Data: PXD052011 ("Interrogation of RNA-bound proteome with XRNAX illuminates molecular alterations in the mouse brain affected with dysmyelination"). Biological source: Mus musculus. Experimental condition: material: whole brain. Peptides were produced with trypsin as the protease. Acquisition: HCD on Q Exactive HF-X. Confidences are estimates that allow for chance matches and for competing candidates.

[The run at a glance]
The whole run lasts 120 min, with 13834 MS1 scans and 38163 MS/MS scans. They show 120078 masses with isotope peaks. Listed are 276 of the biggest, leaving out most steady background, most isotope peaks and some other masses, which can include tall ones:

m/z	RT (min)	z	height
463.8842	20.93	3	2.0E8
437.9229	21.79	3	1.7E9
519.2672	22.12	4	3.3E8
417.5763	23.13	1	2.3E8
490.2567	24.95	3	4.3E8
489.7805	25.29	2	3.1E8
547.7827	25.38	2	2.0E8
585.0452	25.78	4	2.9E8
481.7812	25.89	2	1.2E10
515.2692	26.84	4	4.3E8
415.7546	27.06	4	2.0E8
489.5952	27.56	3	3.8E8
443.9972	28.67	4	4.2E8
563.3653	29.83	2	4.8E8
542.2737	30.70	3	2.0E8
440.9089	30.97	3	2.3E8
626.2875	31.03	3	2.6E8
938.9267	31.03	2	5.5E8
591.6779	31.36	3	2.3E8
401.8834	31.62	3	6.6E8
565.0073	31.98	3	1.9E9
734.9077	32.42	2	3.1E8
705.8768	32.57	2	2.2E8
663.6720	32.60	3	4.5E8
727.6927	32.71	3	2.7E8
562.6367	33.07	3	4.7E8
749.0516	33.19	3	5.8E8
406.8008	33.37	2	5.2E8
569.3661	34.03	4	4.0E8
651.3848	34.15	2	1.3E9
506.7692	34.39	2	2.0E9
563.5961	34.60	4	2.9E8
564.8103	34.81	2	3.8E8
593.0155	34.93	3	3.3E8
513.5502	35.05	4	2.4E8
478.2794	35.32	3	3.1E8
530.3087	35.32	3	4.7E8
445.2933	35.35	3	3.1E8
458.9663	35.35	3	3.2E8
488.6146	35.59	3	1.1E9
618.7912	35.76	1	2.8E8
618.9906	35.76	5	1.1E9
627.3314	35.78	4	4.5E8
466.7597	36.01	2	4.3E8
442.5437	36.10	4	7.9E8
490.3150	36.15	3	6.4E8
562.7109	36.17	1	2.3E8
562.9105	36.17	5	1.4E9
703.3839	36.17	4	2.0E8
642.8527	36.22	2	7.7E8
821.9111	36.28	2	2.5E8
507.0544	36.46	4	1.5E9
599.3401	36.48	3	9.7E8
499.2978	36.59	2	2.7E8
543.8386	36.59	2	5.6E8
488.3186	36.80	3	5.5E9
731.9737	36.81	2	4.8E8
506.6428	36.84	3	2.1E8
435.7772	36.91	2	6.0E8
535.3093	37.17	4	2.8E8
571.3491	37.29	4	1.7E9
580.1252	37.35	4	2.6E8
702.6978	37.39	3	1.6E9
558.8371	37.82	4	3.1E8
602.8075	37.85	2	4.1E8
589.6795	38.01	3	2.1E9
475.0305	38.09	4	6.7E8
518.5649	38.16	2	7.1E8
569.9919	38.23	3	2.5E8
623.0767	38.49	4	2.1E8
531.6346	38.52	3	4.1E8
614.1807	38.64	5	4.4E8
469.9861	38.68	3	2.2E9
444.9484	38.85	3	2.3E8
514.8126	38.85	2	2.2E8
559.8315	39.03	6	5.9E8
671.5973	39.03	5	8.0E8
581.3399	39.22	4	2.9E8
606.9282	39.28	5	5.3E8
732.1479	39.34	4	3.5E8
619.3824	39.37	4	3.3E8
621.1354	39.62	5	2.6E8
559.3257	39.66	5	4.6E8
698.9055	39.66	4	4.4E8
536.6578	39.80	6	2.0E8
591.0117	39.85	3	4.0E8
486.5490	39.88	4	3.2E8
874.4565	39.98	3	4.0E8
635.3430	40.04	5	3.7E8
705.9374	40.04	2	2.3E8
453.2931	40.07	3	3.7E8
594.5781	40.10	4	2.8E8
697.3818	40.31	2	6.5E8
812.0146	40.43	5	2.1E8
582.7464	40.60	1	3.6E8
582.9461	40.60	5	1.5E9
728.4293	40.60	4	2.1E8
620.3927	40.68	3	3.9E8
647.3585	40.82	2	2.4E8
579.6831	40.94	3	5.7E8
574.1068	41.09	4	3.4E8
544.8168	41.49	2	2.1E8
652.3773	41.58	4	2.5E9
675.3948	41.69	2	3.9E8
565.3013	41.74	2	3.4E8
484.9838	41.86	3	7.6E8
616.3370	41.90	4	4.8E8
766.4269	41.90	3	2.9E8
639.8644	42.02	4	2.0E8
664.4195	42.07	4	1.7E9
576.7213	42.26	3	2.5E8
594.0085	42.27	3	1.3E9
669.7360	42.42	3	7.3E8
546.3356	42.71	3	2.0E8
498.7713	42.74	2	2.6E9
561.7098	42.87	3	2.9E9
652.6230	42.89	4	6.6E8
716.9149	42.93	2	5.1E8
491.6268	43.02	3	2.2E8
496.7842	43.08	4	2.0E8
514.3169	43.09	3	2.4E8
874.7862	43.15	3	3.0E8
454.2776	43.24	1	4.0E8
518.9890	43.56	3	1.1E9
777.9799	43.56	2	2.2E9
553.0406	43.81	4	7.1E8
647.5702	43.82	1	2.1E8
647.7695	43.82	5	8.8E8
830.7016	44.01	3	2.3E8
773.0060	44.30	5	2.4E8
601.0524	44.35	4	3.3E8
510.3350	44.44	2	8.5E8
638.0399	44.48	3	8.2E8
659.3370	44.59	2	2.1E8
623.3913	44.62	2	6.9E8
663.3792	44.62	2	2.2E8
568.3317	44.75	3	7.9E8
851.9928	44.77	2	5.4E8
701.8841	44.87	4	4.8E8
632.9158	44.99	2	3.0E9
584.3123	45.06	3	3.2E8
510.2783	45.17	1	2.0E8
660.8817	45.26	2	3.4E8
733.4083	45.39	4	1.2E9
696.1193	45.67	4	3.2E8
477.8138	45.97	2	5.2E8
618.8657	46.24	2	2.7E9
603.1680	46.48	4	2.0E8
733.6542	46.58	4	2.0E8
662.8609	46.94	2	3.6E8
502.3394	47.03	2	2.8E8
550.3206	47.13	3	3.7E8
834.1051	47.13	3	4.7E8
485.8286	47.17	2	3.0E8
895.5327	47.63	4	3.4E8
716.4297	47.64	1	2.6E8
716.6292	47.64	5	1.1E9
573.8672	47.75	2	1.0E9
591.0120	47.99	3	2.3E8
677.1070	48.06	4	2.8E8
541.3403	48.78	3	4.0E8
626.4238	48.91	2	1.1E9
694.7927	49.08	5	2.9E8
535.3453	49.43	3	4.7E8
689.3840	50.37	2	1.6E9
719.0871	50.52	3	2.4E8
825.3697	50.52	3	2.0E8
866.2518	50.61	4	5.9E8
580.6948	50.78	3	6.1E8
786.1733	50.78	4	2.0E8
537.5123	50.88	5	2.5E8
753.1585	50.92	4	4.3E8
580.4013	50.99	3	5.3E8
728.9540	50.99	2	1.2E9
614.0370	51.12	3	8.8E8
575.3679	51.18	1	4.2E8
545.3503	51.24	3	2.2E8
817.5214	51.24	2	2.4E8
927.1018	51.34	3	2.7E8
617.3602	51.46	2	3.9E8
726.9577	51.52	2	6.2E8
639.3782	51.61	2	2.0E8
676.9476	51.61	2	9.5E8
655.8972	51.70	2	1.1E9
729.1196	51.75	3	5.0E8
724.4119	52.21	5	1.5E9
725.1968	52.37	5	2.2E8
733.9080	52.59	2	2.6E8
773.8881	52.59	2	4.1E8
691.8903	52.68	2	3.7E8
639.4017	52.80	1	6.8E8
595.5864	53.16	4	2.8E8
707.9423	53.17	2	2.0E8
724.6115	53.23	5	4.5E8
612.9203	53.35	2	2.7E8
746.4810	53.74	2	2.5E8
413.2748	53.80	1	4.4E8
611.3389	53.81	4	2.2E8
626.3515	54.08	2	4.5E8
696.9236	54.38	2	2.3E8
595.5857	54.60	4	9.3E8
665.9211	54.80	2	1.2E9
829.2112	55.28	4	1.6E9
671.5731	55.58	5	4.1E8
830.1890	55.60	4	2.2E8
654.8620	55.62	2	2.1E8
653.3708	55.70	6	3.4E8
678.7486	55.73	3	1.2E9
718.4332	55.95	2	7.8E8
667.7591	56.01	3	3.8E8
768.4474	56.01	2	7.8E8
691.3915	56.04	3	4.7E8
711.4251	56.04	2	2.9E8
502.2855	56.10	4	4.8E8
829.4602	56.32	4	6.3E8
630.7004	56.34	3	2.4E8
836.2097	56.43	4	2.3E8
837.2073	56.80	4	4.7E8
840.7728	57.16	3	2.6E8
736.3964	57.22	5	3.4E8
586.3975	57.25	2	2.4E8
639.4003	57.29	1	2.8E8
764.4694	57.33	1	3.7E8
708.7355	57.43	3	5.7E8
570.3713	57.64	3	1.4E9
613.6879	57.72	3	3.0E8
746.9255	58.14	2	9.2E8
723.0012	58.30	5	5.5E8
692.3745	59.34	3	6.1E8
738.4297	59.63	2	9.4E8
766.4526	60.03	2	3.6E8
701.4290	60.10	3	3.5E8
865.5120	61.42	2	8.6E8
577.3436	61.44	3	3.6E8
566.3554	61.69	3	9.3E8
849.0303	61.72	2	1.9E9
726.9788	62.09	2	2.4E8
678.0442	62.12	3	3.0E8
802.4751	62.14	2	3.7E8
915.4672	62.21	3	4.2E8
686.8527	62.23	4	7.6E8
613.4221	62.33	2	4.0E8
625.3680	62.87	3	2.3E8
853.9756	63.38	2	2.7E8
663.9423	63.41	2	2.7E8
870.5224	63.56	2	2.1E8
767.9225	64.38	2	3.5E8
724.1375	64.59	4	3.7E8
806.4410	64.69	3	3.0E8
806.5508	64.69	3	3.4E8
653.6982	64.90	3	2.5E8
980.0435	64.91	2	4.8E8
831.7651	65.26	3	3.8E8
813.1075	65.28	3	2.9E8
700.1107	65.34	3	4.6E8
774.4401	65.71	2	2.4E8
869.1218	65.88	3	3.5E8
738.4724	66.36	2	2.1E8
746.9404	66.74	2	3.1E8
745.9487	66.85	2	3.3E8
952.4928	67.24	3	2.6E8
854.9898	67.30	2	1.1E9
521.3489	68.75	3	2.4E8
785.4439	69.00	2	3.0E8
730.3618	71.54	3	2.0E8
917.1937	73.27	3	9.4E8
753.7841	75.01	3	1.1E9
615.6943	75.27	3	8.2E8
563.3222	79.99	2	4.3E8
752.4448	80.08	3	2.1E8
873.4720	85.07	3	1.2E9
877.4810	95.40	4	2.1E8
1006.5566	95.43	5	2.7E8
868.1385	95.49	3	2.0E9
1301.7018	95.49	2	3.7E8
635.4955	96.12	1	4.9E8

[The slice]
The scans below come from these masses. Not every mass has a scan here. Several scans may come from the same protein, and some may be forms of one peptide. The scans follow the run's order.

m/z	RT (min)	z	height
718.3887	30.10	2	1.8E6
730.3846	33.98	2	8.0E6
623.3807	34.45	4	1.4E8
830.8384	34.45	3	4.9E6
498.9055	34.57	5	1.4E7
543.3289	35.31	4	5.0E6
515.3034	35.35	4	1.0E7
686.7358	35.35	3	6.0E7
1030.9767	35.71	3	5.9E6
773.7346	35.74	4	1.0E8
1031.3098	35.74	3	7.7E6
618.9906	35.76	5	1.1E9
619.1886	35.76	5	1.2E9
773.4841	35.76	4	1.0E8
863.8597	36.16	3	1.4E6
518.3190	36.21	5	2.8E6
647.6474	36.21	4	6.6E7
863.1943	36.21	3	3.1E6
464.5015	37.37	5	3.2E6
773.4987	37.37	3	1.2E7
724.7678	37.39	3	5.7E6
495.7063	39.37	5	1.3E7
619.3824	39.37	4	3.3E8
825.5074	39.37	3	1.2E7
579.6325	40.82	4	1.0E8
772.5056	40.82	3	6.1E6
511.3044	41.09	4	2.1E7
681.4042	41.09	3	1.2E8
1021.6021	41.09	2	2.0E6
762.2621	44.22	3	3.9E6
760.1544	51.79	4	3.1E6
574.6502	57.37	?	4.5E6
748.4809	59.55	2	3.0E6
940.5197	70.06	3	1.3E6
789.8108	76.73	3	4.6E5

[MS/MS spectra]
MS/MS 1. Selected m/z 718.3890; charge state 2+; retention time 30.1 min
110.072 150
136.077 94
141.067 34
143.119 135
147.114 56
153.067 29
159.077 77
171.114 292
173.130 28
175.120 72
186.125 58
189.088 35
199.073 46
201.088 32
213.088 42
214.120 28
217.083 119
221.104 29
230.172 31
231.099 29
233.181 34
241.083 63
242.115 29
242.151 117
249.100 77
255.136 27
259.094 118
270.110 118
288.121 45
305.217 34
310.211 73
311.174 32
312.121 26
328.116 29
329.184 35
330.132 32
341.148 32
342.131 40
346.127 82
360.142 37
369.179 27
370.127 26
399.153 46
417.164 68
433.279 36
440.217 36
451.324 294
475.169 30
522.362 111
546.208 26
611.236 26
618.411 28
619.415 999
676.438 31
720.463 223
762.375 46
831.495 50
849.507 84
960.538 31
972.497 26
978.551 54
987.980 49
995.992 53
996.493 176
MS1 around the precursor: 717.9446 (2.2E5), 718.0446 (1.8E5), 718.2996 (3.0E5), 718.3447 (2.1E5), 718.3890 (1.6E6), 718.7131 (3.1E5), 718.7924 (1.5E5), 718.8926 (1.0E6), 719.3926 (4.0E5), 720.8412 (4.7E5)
Explained peaks: y1 at 451.324, y2 at 522.362, y3 at 619.415, y4 at 720.463, y5 at 849.507, y6 at 978.551, b2 at 171.114, b3 at 242.151, b4 at 329.184, y5-H2O at 831.495, y6-H2O at 960.538, b4-H2O at 311.174, b5-H2O at 440.217, a2 at 143.119, internal AS-H2O at 141.067, internal AS at 159.077, internal SE-CO at 189.088, internal SE-H2O at 199.073, internal ET-H2O at 213.088, internal SE at 217.083, internal ET at 231.099, internal EE-H2O at 241.083, internal EE at 259.094, internal ASE-H2O at 270.110, internal ASE at 288.121, internal SEE-H2O at 328.116, internal EET-H2O at 342.131, internal SEE at 346.127, internal EET at 360.142, internal ASEE at 417.164, internal SEEE at 475.169, intact tag at 305.217
Match: AVASEEETPAK(tmtpro) (99%)
Source protein: Neurofilament heavy polypeptide (Nefh, P19246)

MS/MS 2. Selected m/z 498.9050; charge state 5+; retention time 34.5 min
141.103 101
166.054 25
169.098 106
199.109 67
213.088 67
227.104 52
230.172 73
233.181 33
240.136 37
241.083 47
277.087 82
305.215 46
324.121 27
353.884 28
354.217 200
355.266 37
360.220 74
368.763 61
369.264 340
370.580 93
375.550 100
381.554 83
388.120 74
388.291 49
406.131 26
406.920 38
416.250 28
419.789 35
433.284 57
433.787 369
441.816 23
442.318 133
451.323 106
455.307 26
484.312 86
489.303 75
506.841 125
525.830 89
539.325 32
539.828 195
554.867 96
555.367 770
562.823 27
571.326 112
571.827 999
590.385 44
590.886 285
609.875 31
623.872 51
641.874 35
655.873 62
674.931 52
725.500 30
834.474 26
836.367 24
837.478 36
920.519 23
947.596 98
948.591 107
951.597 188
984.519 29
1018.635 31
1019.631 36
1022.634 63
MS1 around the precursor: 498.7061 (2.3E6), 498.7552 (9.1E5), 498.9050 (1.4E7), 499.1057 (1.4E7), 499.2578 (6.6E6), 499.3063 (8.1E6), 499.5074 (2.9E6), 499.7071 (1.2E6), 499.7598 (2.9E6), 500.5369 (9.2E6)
Explained peaks: y1 at 451.323, y2++ at 442.318, y3++ at 506.841, y4++ at 555.367, y4+++ at 370.580, y5++ at 590.886, y7++ at 674.931, b1++ at 369.264, b2++ at 433.787, b4++ at 571.827, b6++ at 655.873, b3-H2O++ at 489.303, b4-H2O++ at 562.823, internal PA-CO at 141.103, internal PA at 169.098, internal PE-CO at 199.109, internal PE at 227.104, internal PAA at 240.136, internal EM(ox) at 277.087, internal EEM(ox)-H2O at 388.120, internal EEM(ox) at 406.131, intact tag at 305.215
Match: (tmtpro)-K(tmtpro)EEM(ox)PAAPEK(tmtpro)K(tmtpro) (99%)
Source protein: Neurofilament heavy polypeptide (Nefh, P19246)

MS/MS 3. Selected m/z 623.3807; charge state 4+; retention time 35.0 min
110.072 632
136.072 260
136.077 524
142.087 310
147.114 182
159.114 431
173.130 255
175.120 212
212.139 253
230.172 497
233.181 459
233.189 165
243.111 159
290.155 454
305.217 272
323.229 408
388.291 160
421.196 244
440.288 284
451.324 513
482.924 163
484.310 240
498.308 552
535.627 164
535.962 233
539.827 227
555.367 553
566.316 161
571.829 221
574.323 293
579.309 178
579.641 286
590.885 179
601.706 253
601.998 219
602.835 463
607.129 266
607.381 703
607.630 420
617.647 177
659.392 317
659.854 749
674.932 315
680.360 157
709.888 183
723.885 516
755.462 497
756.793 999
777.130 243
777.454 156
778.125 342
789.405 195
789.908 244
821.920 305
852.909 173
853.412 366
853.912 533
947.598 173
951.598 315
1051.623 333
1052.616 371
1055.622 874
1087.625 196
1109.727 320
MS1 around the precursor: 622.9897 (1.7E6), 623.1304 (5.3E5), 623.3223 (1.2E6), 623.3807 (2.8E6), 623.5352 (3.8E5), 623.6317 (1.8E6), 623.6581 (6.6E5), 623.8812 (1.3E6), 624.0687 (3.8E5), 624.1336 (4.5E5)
Same neutral mass as scan 2, at another charge. The peaks in common include that scan's b4++, y1, y4++, y5++ and y7++.
Explained peaks: y1 at 451.324, y4 at 1109.727, y4++ at 555.367, y5++ at 590.885, y7++ at 674.932, b3++ at 498.308, b4++ at 571.829, parent-CH4SO++++ at 607.381, intact tag at 305.217, parent-CH4SO++++ iso1 at 607.630
Match: (tmtpro)-K(tmtpro)EEM(ox)PAAPEK(tmtpro)K(tmtpro) (90%)
Source protein: Neurofilament heavy polypeptide (Nefh, P19246)

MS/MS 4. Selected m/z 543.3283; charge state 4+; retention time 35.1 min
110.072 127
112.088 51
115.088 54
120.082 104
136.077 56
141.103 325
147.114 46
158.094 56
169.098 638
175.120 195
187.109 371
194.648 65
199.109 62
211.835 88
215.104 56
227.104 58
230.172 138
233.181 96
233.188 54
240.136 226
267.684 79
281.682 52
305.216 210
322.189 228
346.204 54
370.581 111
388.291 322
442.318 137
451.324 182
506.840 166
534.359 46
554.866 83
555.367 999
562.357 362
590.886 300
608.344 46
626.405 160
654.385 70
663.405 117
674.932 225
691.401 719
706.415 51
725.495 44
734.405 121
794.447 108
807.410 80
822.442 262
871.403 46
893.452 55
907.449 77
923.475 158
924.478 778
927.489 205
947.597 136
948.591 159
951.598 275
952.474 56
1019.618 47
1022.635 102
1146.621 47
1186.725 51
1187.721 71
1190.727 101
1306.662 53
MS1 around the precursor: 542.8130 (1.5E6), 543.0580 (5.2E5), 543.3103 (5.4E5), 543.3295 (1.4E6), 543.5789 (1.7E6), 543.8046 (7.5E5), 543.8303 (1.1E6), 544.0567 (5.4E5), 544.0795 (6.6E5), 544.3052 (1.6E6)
Compared with scan 2, the neutral mass is about 320.20 Da lighter. The peaks in common include scan 2's y1, y2++, y3++, y4++, y4+++, y5++ and y7++.
Explained peaks: y1 at 451.324, y2++ at 442.318, y3++ at 506.840, y4++ at 555.367, y4+++ at 370.581, y5++ at 590.886, y6++ at 626.405, y7++ at 674.932, b2 at 562.357, b2++ at 281.682, b3 at 691.401, b3++ at 346.204, b4 at 822.442, a2 at 534.359, a3 at 663.405, a4 at 794.447, internal PAA at 240.136, intact tag at 305.216
Match: K(tmtpro)EEMPAAPEK(tmtpro)K(tmtpro) (99%)
Source protein: Neurofilament heavy polypeptide (Nefh, P19246)

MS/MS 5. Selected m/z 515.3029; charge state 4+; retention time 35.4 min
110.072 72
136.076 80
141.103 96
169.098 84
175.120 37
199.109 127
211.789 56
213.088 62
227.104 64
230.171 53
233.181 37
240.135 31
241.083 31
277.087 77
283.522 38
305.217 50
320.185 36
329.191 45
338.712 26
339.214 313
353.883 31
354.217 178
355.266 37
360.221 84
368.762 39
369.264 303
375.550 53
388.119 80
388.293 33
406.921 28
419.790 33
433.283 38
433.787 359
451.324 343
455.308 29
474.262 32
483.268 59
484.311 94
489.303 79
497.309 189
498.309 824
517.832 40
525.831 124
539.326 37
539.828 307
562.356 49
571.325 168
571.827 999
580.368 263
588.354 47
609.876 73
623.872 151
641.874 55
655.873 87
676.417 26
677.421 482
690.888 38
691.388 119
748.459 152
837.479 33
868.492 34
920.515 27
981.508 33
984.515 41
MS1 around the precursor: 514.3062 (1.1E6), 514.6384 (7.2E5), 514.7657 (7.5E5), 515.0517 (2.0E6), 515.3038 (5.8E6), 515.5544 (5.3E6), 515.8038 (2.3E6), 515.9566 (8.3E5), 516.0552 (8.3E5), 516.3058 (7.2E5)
Against scan 2, this peptide measures about 432.31 Da lighter. Shared peaks include that scan's b1++, b2++, b4++, b6++ and y1. Moved by the same mass, divided by the ion's charge: that scan's y4++ to 339.214 (y3++ here).
Explained peaks: y1 at 451.324, y2 at 580.368, y3 at 677.421, y3++ at 339.214, y4 at 748.459, b1++ at 369.264, b2++ at 433.787, b3++ at 498.309, b4++ at 571.827, b6++ at 655.873, b7++ at 691.388, y2-H2O at 562.356, b3-H2O++ at 489.303, internal PA-CO at 141.103, internal PA at 169.098, internal PE-CO at 199.109, internal PE at 227.104, internal PAA at 240.135, internal EM(ox) at 277.087, intact tag at 305.217
Match: (tmtpro)-K(tmtpro)EEM(ox)PAAPEK(tmtpro) (99%)
Source protein: Neurofilament heavy polypeptide (Nefh, P19246)

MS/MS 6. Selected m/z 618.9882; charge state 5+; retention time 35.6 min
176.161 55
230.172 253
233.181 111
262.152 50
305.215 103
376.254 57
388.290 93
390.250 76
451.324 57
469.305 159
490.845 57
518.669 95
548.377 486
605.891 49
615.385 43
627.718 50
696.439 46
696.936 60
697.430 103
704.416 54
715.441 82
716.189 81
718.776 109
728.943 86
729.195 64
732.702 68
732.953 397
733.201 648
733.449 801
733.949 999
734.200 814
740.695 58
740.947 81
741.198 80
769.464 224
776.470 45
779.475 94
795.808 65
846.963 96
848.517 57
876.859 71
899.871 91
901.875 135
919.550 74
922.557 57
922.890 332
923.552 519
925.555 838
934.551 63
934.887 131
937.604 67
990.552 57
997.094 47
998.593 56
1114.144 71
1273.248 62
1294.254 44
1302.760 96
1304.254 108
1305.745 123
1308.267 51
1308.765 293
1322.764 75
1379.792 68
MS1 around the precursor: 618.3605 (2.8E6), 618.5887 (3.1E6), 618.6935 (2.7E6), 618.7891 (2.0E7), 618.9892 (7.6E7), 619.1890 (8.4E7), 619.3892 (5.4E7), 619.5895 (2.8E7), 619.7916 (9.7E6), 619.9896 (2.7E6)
Explained peaks: y1 at 451.324, y2 at 548.377, y3++ at 490.845, y5++ at 605.891, y8++ at 769.464, y11+++ at 718.776, b1 at 376.254, b3 at 937.604, b3++ at 469.305, b6+++ at 518.669, b9+++ at 627.718, b11+++ at 704.416, b12+++ at 848.517, parent-H2O^5 at 615.385, intact tag at 305.215
Match: (tmtpro)-AK(tmtpro)EPSK(tmtpro)PTETEK(tmtpro)PK(tmtpro) (99%)
Source protein: Neurofilament heavy polypeptide (Nefh, P19246)

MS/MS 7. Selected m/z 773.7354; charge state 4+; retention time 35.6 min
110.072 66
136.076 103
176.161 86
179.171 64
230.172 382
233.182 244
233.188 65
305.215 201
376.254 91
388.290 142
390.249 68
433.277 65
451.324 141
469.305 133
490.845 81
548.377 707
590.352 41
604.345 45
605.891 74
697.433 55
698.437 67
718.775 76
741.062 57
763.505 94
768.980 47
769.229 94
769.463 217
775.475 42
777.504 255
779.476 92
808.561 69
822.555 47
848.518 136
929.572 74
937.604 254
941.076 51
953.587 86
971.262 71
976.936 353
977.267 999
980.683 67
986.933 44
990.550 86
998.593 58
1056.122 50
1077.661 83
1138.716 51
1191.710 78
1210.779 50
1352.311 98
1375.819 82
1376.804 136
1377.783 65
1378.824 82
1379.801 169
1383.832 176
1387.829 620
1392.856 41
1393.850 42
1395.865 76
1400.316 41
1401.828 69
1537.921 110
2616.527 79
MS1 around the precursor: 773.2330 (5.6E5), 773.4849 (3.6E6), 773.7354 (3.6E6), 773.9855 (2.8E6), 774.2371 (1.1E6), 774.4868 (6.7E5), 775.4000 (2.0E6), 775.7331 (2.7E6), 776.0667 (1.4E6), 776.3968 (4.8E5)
Explained peaks: y1 at 451.324, y2 at 548.377, y3 at 980.683, y3++ at 490.845, y5 at 1210.779, y5++ at 605.891, y8 at 1537.921, y8++ at 769.463, y11++ at 1077.661, y11+++ at 718.775, b1 at 376.254, b2 at 808.561, b3 at 937.604, b3++ at 469.305, b6++ at 777.504, b9++ at 941.076, b11++ at 1056.122, b12+++ at 848.518, parent-H2O++++ at 768.980, parent-NH3++++ at 769.229, internal PTETEK(tmtpro) at 990.550, intact tag at 305.215
Match: (tmtpro)-AK(tmtpro)EPSK(tmtpro)PTETEK(tmtpro)PK(tmtpro) as its M+1 isotope (99%)
Source protein: Neurofilament heavy polypeptide (Nefh, P19246)

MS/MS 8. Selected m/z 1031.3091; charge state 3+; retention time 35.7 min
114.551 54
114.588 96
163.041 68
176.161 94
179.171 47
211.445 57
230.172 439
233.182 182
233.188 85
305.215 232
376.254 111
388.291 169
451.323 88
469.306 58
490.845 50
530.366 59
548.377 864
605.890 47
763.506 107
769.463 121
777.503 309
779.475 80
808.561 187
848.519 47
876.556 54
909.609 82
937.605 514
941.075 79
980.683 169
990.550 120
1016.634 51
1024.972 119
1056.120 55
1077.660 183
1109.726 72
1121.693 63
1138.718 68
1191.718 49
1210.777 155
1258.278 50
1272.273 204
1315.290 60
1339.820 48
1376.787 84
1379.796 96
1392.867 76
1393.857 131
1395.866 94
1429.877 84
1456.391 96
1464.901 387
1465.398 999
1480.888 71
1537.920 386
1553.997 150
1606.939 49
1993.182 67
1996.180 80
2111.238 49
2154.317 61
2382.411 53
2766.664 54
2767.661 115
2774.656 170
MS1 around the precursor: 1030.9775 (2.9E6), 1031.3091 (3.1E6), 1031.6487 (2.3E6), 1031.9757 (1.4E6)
Explained peaks: y1 at 451.323, y2 at 548.377, y3 at 980.683, y3++ at 490.845, y4 at 1109.726, y5 at 1210.777, y5++ at 605.890, y6 at 1339.820, y8 at 1537.920, y8++ at 769.463, y11 at 2154.317, y11++ at 1077.660, b1 at 376.254, b2 at 808.561, b3 at 937.605, b3++ at 469.306, b5 at 1121.693, b6 at 1553.997, b6++ at 777.503, b8++ at 876.556, b9++ at 941.075, b11 at 2111.238, b11++ at 1056.120, b12++ at 1272.273, y2-H2O at 530.366, a3 at 909.609, parent-H2O+++ at 1024.972, internal PTETEK(tmtpro) at 990.550, intact tag at 305.215
Match: (tmtpro)-AK(tmtpro)EPSK(tmtpro)PTETEK(tmtpro)PK(tmtpro) as its M+1 isotope (99%)
Source protein: Neurofilament heavy polypeptide (Nefh, P19246)

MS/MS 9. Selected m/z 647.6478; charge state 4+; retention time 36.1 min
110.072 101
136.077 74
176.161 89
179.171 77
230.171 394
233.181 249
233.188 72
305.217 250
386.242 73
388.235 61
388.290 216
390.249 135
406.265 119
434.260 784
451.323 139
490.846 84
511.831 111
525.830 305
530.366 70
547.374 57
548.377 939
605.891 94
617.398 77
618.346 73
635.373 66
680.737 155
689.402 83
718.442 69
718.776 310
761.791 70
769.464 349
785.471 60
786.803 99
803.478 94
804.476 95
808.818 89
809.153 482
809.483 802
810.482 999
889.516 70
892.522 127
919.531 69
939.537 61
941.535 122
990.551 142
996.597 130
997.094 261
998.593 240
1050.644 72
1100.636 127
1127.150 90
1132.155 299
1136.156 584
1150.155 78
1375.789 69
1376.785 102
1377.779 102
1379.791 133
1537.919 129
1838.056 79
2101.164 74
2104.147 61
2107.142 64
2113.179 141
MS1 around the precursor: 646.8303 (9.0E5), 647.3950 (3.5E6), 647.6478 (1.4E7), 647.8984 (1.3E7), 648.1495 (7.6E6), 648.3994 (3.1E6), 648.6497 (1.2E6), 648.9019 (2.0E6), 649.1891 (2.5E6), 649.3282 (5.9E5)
Against scan 6, this peptide measures about 503.34 Da lighter. The peaks in common include that scan's y1, y2, y3++, y5++, y8++ and y11+++. Moved by the same mass, divided by the ion's charge: that scan's b3 to 434.260 (b1 here), b12+++ to 680.737 (b10+++ here).
Explained peaks: y1 at 451.323, y2 at 548.377, y3++ at 490.846, y5++ at 605.891, y8 at 1537.919, y8++ at 769.464, y11+++ at 718.776, b1 at 434.260, b3 at 618.346, b4 at 1050.644, b4++ at 525.830, b7++ at 689.402, b10+++ at 680.737, y2-H2O at 530.366, a1 at 406.265, internal PSK(tmtpro) at 617.398, internal PTETEK(tmtpro) at 990.551, intact tag at 305.217
Match: (tmtpro)-EPSK(tmtpro)PTETEK(tmtpro)PK(tmtpro) (99%)
Source protein: Neurofilament heavy polypeptide (Nefh, P19246)

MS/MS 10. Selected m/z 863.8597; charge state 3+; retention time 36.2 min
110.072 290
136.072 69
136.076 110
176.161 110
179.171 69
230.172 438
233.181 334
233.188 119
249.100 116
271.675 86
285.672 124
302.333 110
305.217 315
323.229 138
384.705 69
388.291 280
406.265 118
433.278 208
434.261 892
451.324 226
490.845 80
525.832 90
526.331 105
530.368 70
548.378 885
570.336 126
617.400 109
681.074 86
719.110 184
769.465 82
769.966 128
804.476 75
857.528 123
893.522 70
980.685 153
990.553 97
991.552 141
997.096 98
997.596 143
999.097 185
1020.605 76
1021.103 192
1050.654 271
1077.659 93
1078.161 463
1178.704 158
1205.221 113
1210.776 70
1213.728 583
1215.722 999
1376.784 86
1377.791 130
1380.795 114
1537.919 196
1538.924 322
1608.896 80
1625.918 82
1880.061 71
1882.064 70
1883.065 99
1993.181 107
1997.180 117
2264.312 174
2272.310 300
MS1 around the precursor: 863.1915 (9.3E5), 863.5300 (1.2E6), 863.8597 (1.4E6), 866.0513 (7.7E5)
Explained peaks: y1 at 451.324, y2 at 548.378, y3 at 980.685, y3++ at 490.845, y5 at 1210.776, y8 at 1537.919, y8++ at 769.465, y11++ at 1077.659, b1 at 434.261, b4 at 1050.654, b4++ at 525.832, b7 at 1377.791, b10++ at 1020.605, y2-H2O at 530.368, a1 at 406.265, internal PSK(tmtpro) at 617.400, internal PTETEK(tmtpro) at 990.553, intact tag at 305.217, b4++ iso1 at 526.331, y8++ iso1 at 769.966, internal PTETEK(tmtpro) iso1 at 991.552, b10++ iso1 at 1021.103, y11++ iso1 at 1078.161, y8 iso1 at 1538.924
Match: (tmtpro)-EPSK(tmtpro)PTETEK(tmtpro)PK(tmtpro) as its M+2 isotope (99%)
Source protein: Neurofilament heavy polypeptide (Nefh, P19246)

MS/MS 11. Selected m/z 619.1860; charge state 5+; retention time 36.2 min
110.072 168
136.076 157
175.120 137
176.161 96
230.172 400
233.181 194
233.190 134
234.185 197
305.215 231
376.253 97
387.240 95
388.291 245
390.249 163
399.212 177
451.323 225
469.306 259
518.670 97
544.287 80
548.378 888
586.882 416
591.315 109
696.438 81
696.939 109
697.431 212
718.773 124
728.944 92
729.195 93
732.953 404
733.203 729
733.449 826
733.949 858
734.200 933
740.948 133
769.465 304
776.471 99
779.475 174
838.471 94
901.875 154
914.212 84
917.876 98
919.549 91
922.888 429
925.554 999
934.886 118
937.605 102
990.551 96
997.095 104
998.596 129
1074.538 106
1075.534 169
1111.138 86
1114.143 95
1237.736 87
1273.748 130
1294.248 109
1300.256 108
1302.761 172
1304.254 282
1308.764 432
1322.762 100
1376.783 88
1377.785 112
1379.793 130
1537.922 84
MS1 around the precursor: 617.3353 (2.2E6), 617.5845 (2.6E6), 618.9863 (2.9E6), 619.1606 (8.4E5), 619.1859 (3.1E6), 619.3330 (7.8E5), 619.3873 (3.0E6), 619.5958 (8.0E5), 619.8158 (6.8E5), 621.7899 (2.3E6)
Explained peaks: y1 at 451.323, y2 at 548.378, y8 at 1537.922, y8++ at 769.465, y11+++ at 718.773, b1 at 376.253, b3 at 937.605, b3++ at 469.306, b6+++ at 518.670, intact tag at 305.215
Match: (tmtpro)-AK(tmtpro)EPSK(tmtpro)PTETEK(tmtpro)PK(tmtpro) as its M+1 isotope (55%)
Source protein: Neurofilament heavy polypeptide (Nefh, P19246), if the peptide is right

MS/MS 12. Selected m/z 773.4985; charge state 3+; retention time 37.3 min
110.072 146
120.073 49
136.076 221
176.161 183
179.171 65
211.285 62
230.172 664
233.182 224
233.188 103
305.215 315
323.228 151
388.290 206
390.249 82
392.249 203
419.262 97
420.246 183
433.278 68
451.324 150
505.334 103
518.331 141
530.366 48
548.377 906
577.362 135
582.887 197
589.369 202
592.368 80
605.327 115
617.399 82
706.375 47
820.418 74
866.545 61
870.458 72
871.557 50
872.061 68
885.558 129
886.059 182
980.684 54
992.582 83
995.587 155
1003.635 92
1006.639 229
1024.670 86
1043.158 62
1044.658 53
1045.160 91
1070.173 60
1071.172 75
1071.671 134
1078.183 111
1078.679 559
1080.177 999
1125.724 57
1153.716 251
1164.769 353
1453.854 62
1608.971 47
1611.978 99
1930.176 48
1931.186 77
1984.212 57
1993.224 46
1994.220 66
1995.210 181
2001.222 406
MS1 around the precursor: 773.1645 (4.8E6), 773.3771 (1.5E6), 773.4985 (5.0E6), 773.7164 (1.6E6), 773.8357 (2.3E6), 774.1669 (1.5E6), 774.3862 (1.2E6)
Explained peaks: y1 at 451.324, y2 at 548.377, y3 at 980.684, y5 at 1164.769, y5++ at 582.887, b1 at 392.249, b2 at 505.334, b3 at 592.368, b4 at 1024.670, b5 at 1153.716, b5++ at 577.362, b8++ at 885.558, y2-H2O at 530.366, a5 at 1125.724, internal PSK(tmtpro) at 617.399, intact tag at 305.215, b8++ iso1 at 886.059
Match: (tmtpro)-SLSK(tmtpro)EPSK(tmtpro)PK(tmtpro) as its M+1 isotope (99%)
Source protein: Neurofilament heavy polypeptide (Nefh, P19246)

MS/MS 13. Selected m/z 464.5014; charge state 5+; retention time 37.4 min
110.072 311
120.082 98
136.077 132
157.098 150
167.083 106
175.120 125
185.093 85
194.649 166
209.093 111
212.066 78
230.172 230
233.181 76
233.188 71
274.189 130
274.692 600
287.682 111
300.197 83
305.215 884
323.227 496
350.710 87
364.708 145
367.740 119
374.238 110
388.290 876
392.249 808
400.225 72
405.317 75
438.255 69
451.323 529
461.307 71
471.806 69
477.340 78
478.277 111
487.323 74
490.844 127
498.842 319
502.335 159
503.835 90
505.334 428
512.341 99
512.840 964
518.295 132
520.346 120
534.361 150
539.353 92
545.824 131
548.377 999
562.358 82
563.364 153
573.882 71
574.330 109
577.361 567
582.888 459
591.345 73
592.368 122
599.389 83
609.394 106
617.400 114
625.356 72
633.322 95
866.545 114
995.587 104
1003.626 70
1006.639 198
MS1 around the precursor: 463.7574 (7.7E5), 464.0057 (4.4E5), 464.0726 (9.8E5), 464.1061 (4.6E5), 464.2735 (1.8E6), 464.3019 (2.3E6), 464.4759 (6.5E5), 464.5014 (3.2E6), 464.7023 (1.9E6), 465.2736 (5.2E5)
Explained peaks: y1 at 451.323, y2 at 548.377, y2++ at 274.692, y3++ at 490.844, y4++ at 534.361, y5++ at 582.888, b1 at 392.249, b2 at 505.334, b3 at 592.368, b4++ at 512.840, b5++ at 577.361, y5-H2O++ at 573.882, b2-H2O at 487.323, b4-H2O++ at 503.835, a2 at 477.340, internal PS-CO at 157.098, internal PS-H2O at 167.083, internal PS at 185.093, internal SK(tmtpro)-H2O at 502.335, internal SK(tmtpro) at 520.346, internal K(tmtpro)E at 562.358, internal PSK(tmtpro)-H2O at 599.389, internal PSK(tmtpro) at 617.400, intact tag at 305.215, internal K(tmtpro)E iso1 at 563.364
Match: (tmtpro)-SLSK(tmtpro)EPSK(tmtpro)PK(tmtpro) as its M+1 isotope (99%)
Source protein: Neurofilament heavy polypeptide (Nefh, P19246)

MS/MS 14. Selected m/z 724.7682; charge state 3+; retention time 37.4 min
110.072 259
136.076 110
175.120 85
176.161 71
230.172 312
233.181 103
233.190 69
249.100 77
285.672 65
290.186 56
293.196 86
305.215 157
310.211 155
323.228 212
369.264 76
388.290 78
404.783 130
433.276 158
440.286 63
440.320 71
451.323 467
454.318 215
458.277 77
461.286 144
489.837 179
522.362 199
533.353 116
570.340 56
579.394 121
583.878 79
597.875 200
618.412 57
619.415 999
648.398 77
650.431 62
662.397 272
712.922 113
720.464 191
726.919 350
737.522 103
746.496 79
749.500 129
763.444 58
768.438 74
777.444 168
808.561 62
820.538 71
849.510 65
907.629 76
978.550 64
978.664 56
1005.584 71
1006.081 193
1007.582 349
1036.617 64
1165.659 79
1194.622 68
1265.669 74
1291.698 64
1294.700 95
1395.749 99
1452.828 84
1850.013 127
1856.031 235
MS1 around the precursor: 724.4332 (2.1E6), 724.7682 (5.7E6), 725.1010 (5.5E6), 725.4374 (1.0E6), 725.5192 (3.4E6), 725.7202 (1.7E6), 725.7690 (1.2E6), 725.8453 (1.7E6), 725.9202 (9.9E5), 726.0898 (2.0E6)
Against scan 1, this peptide measures about 736.52 Da heavier. Shared peaks include that scan's y1, y2, y3, y4, y5 and y6. Shifted by that mass: that scan's b2 to 907.629 (b3 here), b3 to 978.664 (b4 here).
Explained peaks: y1 at 451.323, y2 at 522.362, y3 at 619.415, y3++ at 310.211, y4 at 720.464, y5 at 849.510, y6 at 978.550, y8 at 1194.622, y9 at 1265.669, b1 at 737.522, b1++ at 369.264, b2 at 808.561, b2++ at 404.783, b3 at 907.629, b3++ at 454.318, b4 at 978.664, b4++ at 489.837, b5++ at 533.353, b6++ at 597.875, b7++ at 662.397, b8 at 1452.828, b8++ at 726.919, b9++ at 777.444, b9-H2O++ at 768.438, intact tag at 305.215
Match: (tmtpro)-K(tmtpro)AVASEEETPAK(tmtpro) (99%)
Source protein: Neurofilament heavy polypeptide (Nefh, P19246)

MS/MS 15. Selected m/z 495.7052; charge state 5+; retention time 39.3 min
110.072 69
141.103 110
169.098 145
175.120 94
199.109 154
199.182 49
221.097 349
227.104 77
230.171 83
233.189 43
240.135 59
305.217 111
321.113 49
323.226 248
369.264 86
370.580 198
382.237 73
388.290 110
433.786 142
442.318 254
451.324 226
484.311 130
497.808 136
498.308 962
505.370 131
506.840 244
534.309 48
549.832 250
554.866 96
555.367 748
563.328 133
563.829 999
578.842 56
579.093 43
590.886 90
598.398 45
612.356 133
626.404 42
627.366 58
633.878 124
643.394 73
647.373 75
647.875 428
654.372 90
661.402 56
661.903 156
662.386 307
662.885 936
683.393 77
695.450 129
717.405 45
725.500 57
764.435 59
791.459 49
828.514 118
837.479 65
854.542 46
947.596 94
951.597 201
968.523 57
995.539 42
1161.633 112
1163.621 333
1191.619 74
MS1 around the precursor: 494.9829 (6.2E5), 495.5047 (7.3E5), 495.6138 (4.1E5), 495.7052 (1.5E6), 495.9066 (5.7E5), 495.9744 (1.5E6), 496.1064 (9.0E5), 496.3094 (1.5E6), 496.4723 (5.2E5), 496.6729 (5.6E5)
Relative to scan 4, the neutral mass is about 304.21 Da heavier. Shared peaks include scan 4's y1, y2++, y3++, y4++, y4+++, y5++ and y6++. Shifted by that mass, divided by the ion's charge: that scan's b2++ to 433.786, b3++ to 498.308.
Explained peaks: y1 at 451.324, y2++ at 442.318, y3++ at 506.840, y4++ at 555.367, y4+++ at 370.580, y5++ at 590.886, y6++ at 626.404, b1++ at 369.264, b2++ at 433.786, b3++ at 498.308, b4++ at 563.829, b5++ at 612.356, b6++ at 647.875, b7++ at 683.393, internal PA-CO at 141.103, internal PA at 169.098, internal PE-CO at 199.109, internal PE at 227.104, internal PAA at 240.135, intact tag at 305.217
Match: (tmtpro)-K(tmtpro)EEMPAAPEK(tmtpro)K(tmtpro) (99%)
Source protein: Neurofilament heavy polypeptide (Nefh, P19246)

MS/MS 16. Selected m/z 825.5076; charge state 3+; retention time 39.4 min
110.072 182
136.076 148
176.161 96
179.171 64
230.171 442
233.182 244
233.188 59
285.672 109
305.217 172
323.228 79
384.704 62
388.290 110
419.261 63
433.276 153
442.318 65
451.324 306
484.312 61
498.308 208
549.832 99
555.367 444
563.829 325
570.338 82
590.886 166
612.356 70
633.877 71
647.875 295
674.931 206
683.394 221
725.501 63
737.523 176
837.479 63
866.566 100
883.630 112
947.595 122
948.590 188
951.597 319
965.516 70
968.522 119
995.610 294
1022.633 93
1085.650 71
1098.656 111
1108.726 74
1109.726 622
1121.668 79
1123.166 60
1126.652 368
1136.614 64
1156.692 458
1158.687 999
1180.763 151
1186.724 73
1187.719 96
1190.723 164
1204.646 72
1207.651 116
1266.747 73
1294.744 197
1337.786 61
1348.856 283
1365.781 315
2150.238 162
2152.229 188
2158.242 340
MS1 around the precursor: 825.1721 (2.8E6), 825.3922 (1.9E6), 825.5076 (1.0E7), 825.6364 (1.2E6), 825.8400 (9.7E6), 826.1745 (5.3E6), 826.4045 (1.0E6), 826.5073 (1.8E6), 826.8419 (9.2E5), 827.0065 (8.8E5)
Same neutral mass as scan 15, in a different charge state and at about the same time. Recurring here: that scan's b4++, b5++, b6++, b7++, y1, y2++, y4++ and y5++.
Explained peaks: y1 at 451.324, y2 at 883.630, y2++ at 442.318, y4 at 1109.726, y4++ at 555.367, y5 at 1180.763, y5++ at 590.886, y7 at 1348.856, y7++ at 674.931, b1 at 737.523, b2 at 866.566, b3 at 995.610, b3++ at 498.308, b4 at 1126.652, b4++ at 563.829, b5++ at 612.356, b6 at 1294.744, b6++ at 647.875, b7 at 1365.781, b7++ at 683.394, a4 at 1098.656, a6 at 1266.747, a7 at 1337.786, intact tag at 305.217
Match: (tmtpro)-K(tmtpro)EEMPAAPEK(tmtpro)K(tmtpro) (99%)
Source protein: Neurofilament heavy polypeptide (Nefh, P19246)

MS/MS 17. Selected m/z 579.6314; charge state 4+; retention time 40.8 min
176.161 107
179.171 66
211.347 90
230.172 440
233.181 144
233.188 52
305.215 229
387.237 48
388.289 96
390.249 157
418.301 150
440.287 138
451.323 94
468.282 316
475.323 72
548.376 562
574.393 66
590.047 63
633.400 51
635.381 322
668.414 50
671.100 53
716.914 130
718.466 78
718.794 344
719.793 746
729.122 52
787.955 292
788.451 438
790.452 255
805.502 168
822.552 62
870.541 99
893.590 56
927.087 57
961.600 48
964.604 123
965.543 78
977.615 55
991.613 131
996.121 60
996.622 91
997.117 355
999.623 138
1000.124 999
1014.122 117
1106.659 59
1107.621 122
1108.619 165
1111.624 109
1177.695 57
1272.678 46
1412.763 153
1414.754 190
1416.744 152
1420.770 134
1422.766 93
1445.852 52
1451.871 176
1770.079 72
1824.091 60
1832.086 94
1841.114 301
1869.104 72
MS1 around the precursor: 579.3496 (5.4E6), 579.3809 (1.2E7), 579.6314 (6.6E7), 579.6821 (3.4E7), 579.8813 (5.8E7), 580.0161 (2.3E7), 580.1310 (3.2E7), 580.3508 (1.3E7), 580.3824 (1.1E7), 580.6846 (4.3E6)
Explained peaks: y1 at 451.323, y2 at 548.376, y9+++ at 633.400, b1 at 418.301, b2 at 475.323, b3 at 574.393, b7++ at 668.414, b8+++ at 590.047, intact tag at 305.215
Match: (tmtpro)-LGVK(tmtpro)EEAK(tmtpro)PK(tmtpro) (90%)
Source protein: Neurofilament heavy polypeptide (Nefh, P19246)

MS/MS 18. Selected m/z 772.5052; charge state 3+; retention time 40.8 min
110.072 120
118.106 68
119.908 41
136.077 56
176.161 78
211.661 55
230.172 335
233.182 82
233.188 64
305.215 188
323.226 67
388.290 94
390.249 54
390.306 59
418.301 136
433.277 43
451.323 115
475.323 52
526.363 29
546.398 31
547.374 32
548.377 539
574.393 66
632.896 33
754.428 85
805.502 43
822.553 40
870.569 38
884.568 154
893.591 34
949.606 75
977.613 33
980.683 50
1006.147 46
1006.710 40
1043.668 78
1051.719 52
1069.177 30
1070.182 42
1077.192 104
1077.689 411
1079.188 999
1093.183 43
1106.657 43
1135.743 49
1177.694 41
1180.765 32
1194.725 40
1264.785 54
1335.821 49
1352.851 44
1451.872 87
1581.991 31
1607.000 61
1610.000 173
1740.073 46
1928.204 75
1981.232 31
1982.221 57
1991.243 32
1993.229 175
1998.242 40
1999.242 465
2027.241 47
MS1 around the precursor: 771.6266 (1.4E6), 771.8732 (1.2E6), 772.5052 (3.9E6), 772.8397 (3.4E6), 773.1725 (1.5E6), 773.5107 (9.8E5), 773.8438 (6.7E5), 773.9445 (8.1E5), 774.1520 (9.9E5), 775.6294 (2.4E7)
The same neutral mass as scan 17, at another charge and at about the same time. The peaks in common include that scan's b1, b2, b3, y1 and y2.
Explained peaks: y1 at 451.323, y2 at 548.377, y3 at 980.683, y4 at 1051.719, y4++ at 526.363, y5 at 1180.765, y9++ at 949.606, b1 at 418.301, b2 at 475.323, b3 at 574.393, b5 at 1135.743, b6 at 1264.785, b6++ at 632.896, b7 at 1335.821, b8++ at 884.568, a1 at 390.306, a3 at 546.398, intact tag at 305.215
Match: (tmtpro)-LGVK(tmtpro)EEAK(tmtpro)PK(tmtpro) (99%)
Source protein: Neurofilament heavy polypeptide (Nefh, P19246)

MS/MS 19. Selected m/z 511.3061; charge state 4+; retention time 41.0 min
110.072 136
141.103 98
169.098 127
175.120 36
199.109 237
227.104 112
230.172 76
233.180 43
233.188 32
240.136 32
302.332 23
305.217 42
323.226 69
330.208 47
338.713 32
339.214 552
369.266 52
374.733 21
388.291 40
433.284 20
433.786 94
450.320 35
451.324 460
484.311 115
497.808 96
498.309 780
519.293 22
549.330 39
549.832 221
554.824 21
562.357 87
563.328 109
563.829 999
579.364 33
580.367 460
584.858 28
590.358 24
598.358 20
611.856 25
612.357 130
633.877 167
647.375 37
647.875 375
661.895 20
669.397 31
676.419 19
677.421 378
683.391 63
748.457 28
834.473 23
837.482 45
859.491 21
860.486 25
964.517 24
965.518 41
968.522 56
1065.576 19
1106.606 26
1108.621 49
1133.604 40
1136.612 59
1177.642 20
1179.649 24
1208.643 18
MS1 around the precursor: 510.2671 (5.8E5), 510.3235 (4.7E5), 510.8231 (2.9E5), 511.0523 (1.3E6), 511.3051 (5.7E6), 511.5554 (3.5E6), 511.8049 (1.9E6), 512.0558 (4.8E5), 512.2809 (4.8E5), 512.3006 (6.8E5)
Relative to scan 5, the neutral mass is about 15.99 Da lighter. Recurring here: that scan's b1++, b2++, b3++, y1, y2, y3, y3++ and y4. Shifted by that mass, divided by the ion's charge: scan 5's b4++ to 563.829, b6++ to 647.875, b7++ to 683.391.
Explained peaks: y1 at 451.324, y2 at 580.367, y3 at 677.421, y3++ at 339.214, y4 at 748.457, y4++ at 374.733, b1++ at 369.266, b2++ at 433.786, b3++ at 498.309, b4++ at 563.829, b5++ at 612.357, b6++ at 647.875, b7++ at 683.391, y2-H2O at 562.357, y3-H2O++ at 330.208, b4-H2O++ at 554.824, internal PA-CO at 141.103, internal PA at 169.098, internal PE-CO at 199.109, internal PE at 227.104, internal PAA at 240.136, intact tag at 305.217
Match: (tmtpro)-K(tmtpro)EEMPAAPEK(tmtpro) (99%)
Source protein: Neurofilament heavy polypeptide (Nefh, P19246)

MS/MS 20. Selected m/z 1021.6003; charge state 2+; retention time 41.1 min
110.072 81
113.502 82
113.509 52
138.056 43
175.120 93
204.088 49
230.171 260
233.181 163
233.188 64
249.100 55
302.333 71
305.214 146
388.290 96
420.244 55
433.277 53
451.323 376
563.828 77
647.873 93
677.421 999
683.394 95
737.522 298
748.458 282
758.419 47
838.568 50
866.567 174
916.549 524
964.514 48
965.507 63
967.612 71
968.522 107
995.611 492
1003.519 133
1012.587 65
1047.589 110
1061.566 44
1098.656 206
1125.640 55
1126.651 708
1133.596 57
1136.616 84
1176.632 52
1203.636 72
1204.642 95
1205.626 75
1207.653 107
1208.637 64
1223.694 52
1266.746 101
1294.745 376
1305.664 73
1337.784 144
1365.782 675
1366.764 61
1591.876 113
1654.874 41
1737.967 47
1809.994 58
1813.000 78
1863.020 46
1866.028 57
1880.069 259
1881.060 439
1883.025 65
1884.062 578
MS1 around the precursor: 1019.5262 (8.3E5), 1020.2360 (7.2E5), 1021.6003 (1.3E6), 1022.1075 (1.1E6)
The same neutral mass as scan 19, at another charge and at about the same time. Shared peaks include that scan's b6++, b7++, y1, y3 and y4.
Explained peaks: y1 at 451.323, y3 at 677.421, y4 at 748.458, y6 at 916.549, y7 at 1047.589, y8 at 1176.632, b1 at 737.522, b2 at 866.567, b3 at 995.611, b4 at 1126.651, b5 at 1223.694, b6 at 1294.745, b6++ at 647.873, b7 at 1365.782, b7++ at 683.394, b9 at 1591.876, a2 at 838.568, a3 at 967.612, a4 at 1098.656, a6 at 1266.746, a7 at 1337.784, parent-H2O++ at 1012.587, intact tag at 305.214
Match: (tmtpro)-K(tmtpro)EEMPAAPEK(tmtpro) (99%)
Source protein: Neurofilament heavy polypeptide (Nefh, P19246)

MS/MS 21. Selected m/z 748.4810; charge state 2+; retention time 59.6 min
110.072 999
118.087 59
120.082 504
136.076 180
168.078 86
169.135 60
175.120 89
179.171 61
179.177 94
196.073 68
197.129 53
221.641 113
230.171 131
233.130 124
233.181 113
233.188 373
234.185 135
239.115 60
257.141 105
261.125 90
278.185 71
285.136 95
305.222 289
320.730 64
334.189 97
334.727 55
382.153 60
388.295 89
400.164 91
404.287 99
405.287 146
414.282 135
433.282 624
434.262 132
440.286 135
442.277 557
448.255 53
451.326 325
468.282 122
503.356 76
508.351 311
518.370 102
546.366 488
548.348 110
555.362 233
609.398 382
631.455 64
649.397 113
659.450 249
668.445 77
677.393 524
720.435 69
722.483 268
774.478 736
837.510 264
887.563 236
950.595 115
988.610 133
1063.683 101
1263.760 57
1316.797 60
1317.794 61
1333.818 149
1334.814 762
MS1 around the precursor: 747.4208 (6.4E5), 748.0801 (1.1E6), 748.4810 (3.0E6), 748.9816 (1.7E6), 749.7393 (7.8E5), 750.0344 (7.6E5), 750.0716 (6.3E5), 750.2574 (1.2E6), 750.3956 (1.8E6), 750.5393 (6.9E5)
Explained peaks: y1 at 451.326, y2 at 508.351, y3 at 609.398, y4 at 722.483, y5 at 837.510, y6 at 950.595, y7 at 1063.683, b1 at 433.282, b2 at 546.366, b3 at 659.450, b4 at 774.478, b5 at 887.563, b6 at 988.610, a1 at 405.287, a2 at 518.370, a3 at 631.455
Match: (tmtpro)-QLIDITGK(tmtpro) (99%)
Source protein: Ubiquitin-associated protein 2-like (Ubap2l, Q80X50)

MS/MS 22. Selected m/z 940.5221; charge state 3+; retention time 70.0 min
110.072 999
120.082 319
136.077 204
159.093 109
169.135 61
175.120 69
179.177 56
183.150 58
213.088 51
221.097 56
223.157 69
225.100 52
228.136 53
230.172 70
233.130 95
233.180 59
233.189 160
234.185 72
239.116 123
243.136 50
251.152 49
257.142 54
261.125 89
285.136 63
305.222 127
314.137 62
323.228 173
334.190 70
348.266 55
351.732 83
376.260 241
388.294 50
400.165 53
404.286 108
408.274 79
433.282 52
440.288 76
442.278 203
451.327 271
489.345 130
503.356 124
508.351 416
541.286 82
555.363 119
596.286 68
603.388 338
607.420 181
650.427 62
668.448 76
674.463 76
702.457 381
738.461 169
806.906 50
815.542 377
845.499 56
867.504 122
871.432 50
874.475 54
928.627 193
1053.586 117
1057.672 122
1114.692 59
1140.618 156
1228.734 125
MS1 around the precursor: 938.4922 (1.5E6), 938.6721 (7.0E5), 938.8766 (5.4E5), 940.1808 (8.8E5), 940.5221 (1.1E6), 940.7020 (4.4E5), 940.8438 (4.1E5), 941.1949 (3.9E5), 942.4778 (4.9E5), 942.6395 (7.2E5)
Explained peaks: y1 at 451.327, y2 at 508.351, y3 at 607.420, y4 at 738.461, y5 at 867.504, y6 at 1053.586, y7 at 1140.618, b1 at 376.260, b2 at 489.345, b3 at 603.388, b4 at 702.457, b5 at 815.542, b6 at 928.627, b7 at 1057.672, b8 at 1114.692, b9 at 1228.734, b14-H2O++ at 874.475, a1 at 348.266, a4 at 674.463, internal PD at 213.088, internal HS at 225.100, internal IN at 228.136, internal TH at 239.116, internal LE at 243.136, internal PDT at 314.137, H immonium at 110.072, W immonium at 159.093
Match: (tmtpro)-AINVLLEGNPDTHSWEMVGK(tmtpro) as its M+1 isotope (90%)
Source protein: Ubiquitin-associated protein 2-like (Ubap2l, Q80X50)

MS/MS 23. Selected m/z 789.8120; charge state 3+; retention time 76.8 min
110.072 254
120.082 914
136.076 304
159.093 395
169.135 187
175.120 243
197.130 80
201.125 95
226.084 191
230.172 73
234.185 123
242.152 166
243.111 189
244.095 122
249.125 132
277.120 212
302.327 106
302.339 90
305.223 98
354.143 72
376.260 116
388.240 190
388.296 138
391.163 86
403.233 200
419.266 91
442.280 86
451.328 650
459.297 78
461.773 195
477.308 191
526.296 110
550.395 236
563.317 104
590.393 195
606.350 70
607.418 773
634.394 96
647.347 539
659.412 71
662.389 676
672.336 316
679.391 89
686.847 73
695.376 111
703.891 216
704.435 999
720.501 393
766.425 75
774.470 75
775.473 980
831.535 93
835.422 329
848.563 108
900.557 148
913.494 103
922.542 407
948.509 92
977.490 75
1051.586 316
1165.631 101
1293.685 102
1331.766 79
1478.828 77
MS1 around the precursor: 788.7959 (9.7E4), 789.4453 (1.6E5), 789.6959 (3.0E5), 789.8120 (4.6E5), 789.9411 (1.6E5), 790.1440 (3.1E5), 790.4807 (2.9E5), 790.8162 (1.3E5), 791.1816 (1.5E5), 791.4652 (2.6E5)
Explained peaks: y1 at 451.328, y2 at 550.395, y3 at 607.418, y4 at 720.501, y5 at 848.563, b1 at 419.266, b3 at 563.317, b4 at 662.389, b5 at 775.473, b6 at 922.542, b7 at 1051.586, b8 at 1165.631, b9 at 1293.685, y3-NH3 at 590.393, y5-NH3 at 831.535, a4 at 634.394, internal EN-H2O at 226.084, internal QL at 242.152, internal NQ at 243.111, internal EN at 244.095, internal FE-CO at 249.125, internal FE at 277.120, internal FEN at 391.163, F immonium at 120.082
Match: (tmtpro)-NSGVLFENQLLQIGVK(tmtpro) (99%)
Source protein: AP-2 complex subunit alpha-1 (Ap2a1, P17426)

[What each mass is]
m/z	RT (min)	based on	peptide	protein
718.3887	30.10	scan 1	AVASEEETPAK(tmtpro)	Nefh
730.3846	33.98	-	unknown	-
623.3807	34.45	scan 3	(tmtpro)-K(tmtpro)EEM(ox)PAAPEK(tmtpro)K(tmtpro)	Nefh
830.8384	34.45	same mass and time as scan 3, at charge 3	(tmtpro)-K(tmtpro)EEM(ox)PAAPEK(tmtpro)K(tmtpro)	Nefh
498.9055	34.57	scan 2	(tmtpro)-K(tmtpro)EEM(ox)PAAPEK(tmtpro)K(tmtpro)	Nefh
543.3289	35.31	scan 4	K(tmtpro)EEMPAAPEK(tmtpro)K(tmtpro)	Nefh
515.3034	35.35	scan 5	(tmtpro)-K(tmtpro)EEM(ox)PAAPEK(tmtpro)	Nefh
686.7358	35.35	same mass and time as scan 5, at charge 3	(tmtpro)-K(tmtpro)EEM(ox)PAAPEK(tmtpro)	Nefh
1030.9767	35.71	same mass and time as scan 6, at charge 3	(tmtpro)-AK(tmtpro)EPSK(tmtpro)PTETEK(tmtpro)PK(tmtpro)	Nefh
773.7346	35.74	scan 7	(tmtpro)-AK(tmtpro)EPSK(tmtpro)PTETEK(tmtpro)PK(tmtpro) as its M+1 isotope	Nefh
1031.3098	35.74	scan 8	(tmtpro)-AK(tmtpro)EPSK(tmtpro)PTETEK(tmtpro)PK(tmtpro) as its M+1 isotope	Nefh
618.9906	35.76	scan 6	(tmtpro)-AK(tmtpro)EPSK(tmtpro)PTETEK(tmtpro)PK(tmtpro)	Nefh
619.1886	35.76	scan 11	(tmtpro)-AK(tmtpro)EPSK(tmtpro)PTETEK(tmtpro)PK(tmtpro) as its M+1 isotope (uncertain)	Nefh, if the peptide is right
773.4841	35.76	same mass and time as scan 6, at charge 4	(tmtpro)-AK(tmtpro)EPSK(tmtpro)PTETEK(tmtpro)PK(tmtpro)	Nefh
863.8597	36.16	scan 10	(tmtpro)-EPSK(tmtpro)PTETEK(tmtpro)PK(tmtpro) as its M+2 isotope	Nefh
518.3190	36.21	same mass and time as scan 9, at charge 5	(tmtpro)-EPSK(tmtpro)PTETEK(tmtpro)PK(tmtpro)	Nefh
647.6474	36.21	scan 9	(tmtpro)-EPSK(tmtpro)PTETEK(tmtpro)PK(tmtpro)	Nefh
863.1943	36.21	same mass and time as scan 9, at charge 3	(tmtpro)-EPSK(tmtpro)PTETEK(tmtpro)PK(tmtpro)	Nefh
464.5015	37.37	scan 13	(tmtpro)-SLSK(tmtpro)EPSK(tmtpro)PK(tmtpro) as its M+1 isotope	Nefh
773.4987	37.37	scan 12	(tmtpro)-SLSK(tmtpro)EPSK(tmtpro)PK(tmtpro) as its M+1 isotope	Nefh
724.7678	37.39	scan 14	(tmtpro)-K(tmtpro)AVASEEETPAK(tmtpro)	Nefh
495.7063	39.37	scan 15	(tmtpro)-K(tmtpro)EEMPAAPEK(tmtpro)K(tmtpro)	Nefh
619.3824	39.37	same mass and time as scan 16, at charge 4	(tmtpro)-K(tmtpro)EEMPAAPEK(tmtpro)K(tmtpro)	Nefh
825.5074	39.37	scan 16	(tmtpro)-K(tmtpro)EEMPAAPEK(tmtpro)K(tmtpro)	Nefh
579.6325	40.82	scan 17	(tmtpro)-LGVK(tmtpro)EEAK(tmtpro)PK(tmtpro)	Nefh
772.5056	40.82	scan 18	(tmtpro)-LGVK(tmtpro)EEAK(tmtpro)PK(tmtpro)	Nefh
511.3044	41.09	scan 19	(tmtpro)-K(tmtpro)EEMPAAPEK(tmtpro)	Nefh
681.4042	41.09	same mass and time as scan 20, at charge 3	(tmtpro)-K(tmtpro)EEMPAAPEK(tmtpro)	Nefh
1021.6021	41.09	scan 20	(tmtpro)-K(tmtpro)EEMPAAPEK(tmtpro)	Nefh
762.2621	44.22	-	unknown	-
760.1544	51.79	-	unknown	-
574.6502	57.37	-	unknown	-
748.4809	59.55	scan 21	(tmtpro)-QLIDITGK(tmtpro)	Ubap2l
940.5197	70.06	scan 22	(tmtpro)-AINVLLEGNPDTHSWEMVGK(tmtpro) as its M+1 isotope	Ubap2l
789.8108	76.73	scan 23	(tmtpro)-NSGVLFENQLLQIGVK(tmtpro)	Ap2a1

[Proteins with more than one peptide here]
- Scans 1, 2, 3, 4, 5, 6, 7, 8, 9, 10, 12, 13, 14, 15, 16, 17, 18, 19 and 20: 8 peptides of Neurofilament heavy polypeptide (Nefh, P19246). These scans cover residues 961-982, 997-1021 and 1050-1059 of its 1090 residues. Scan 11 may belong here too.
- Scans 21 and 22: 2 peptides of Ubiquitin-associated protein 2-like (Ubap2l, Q80X50). These scans cover residues 56-63 and 82-101 of its 1107 residues.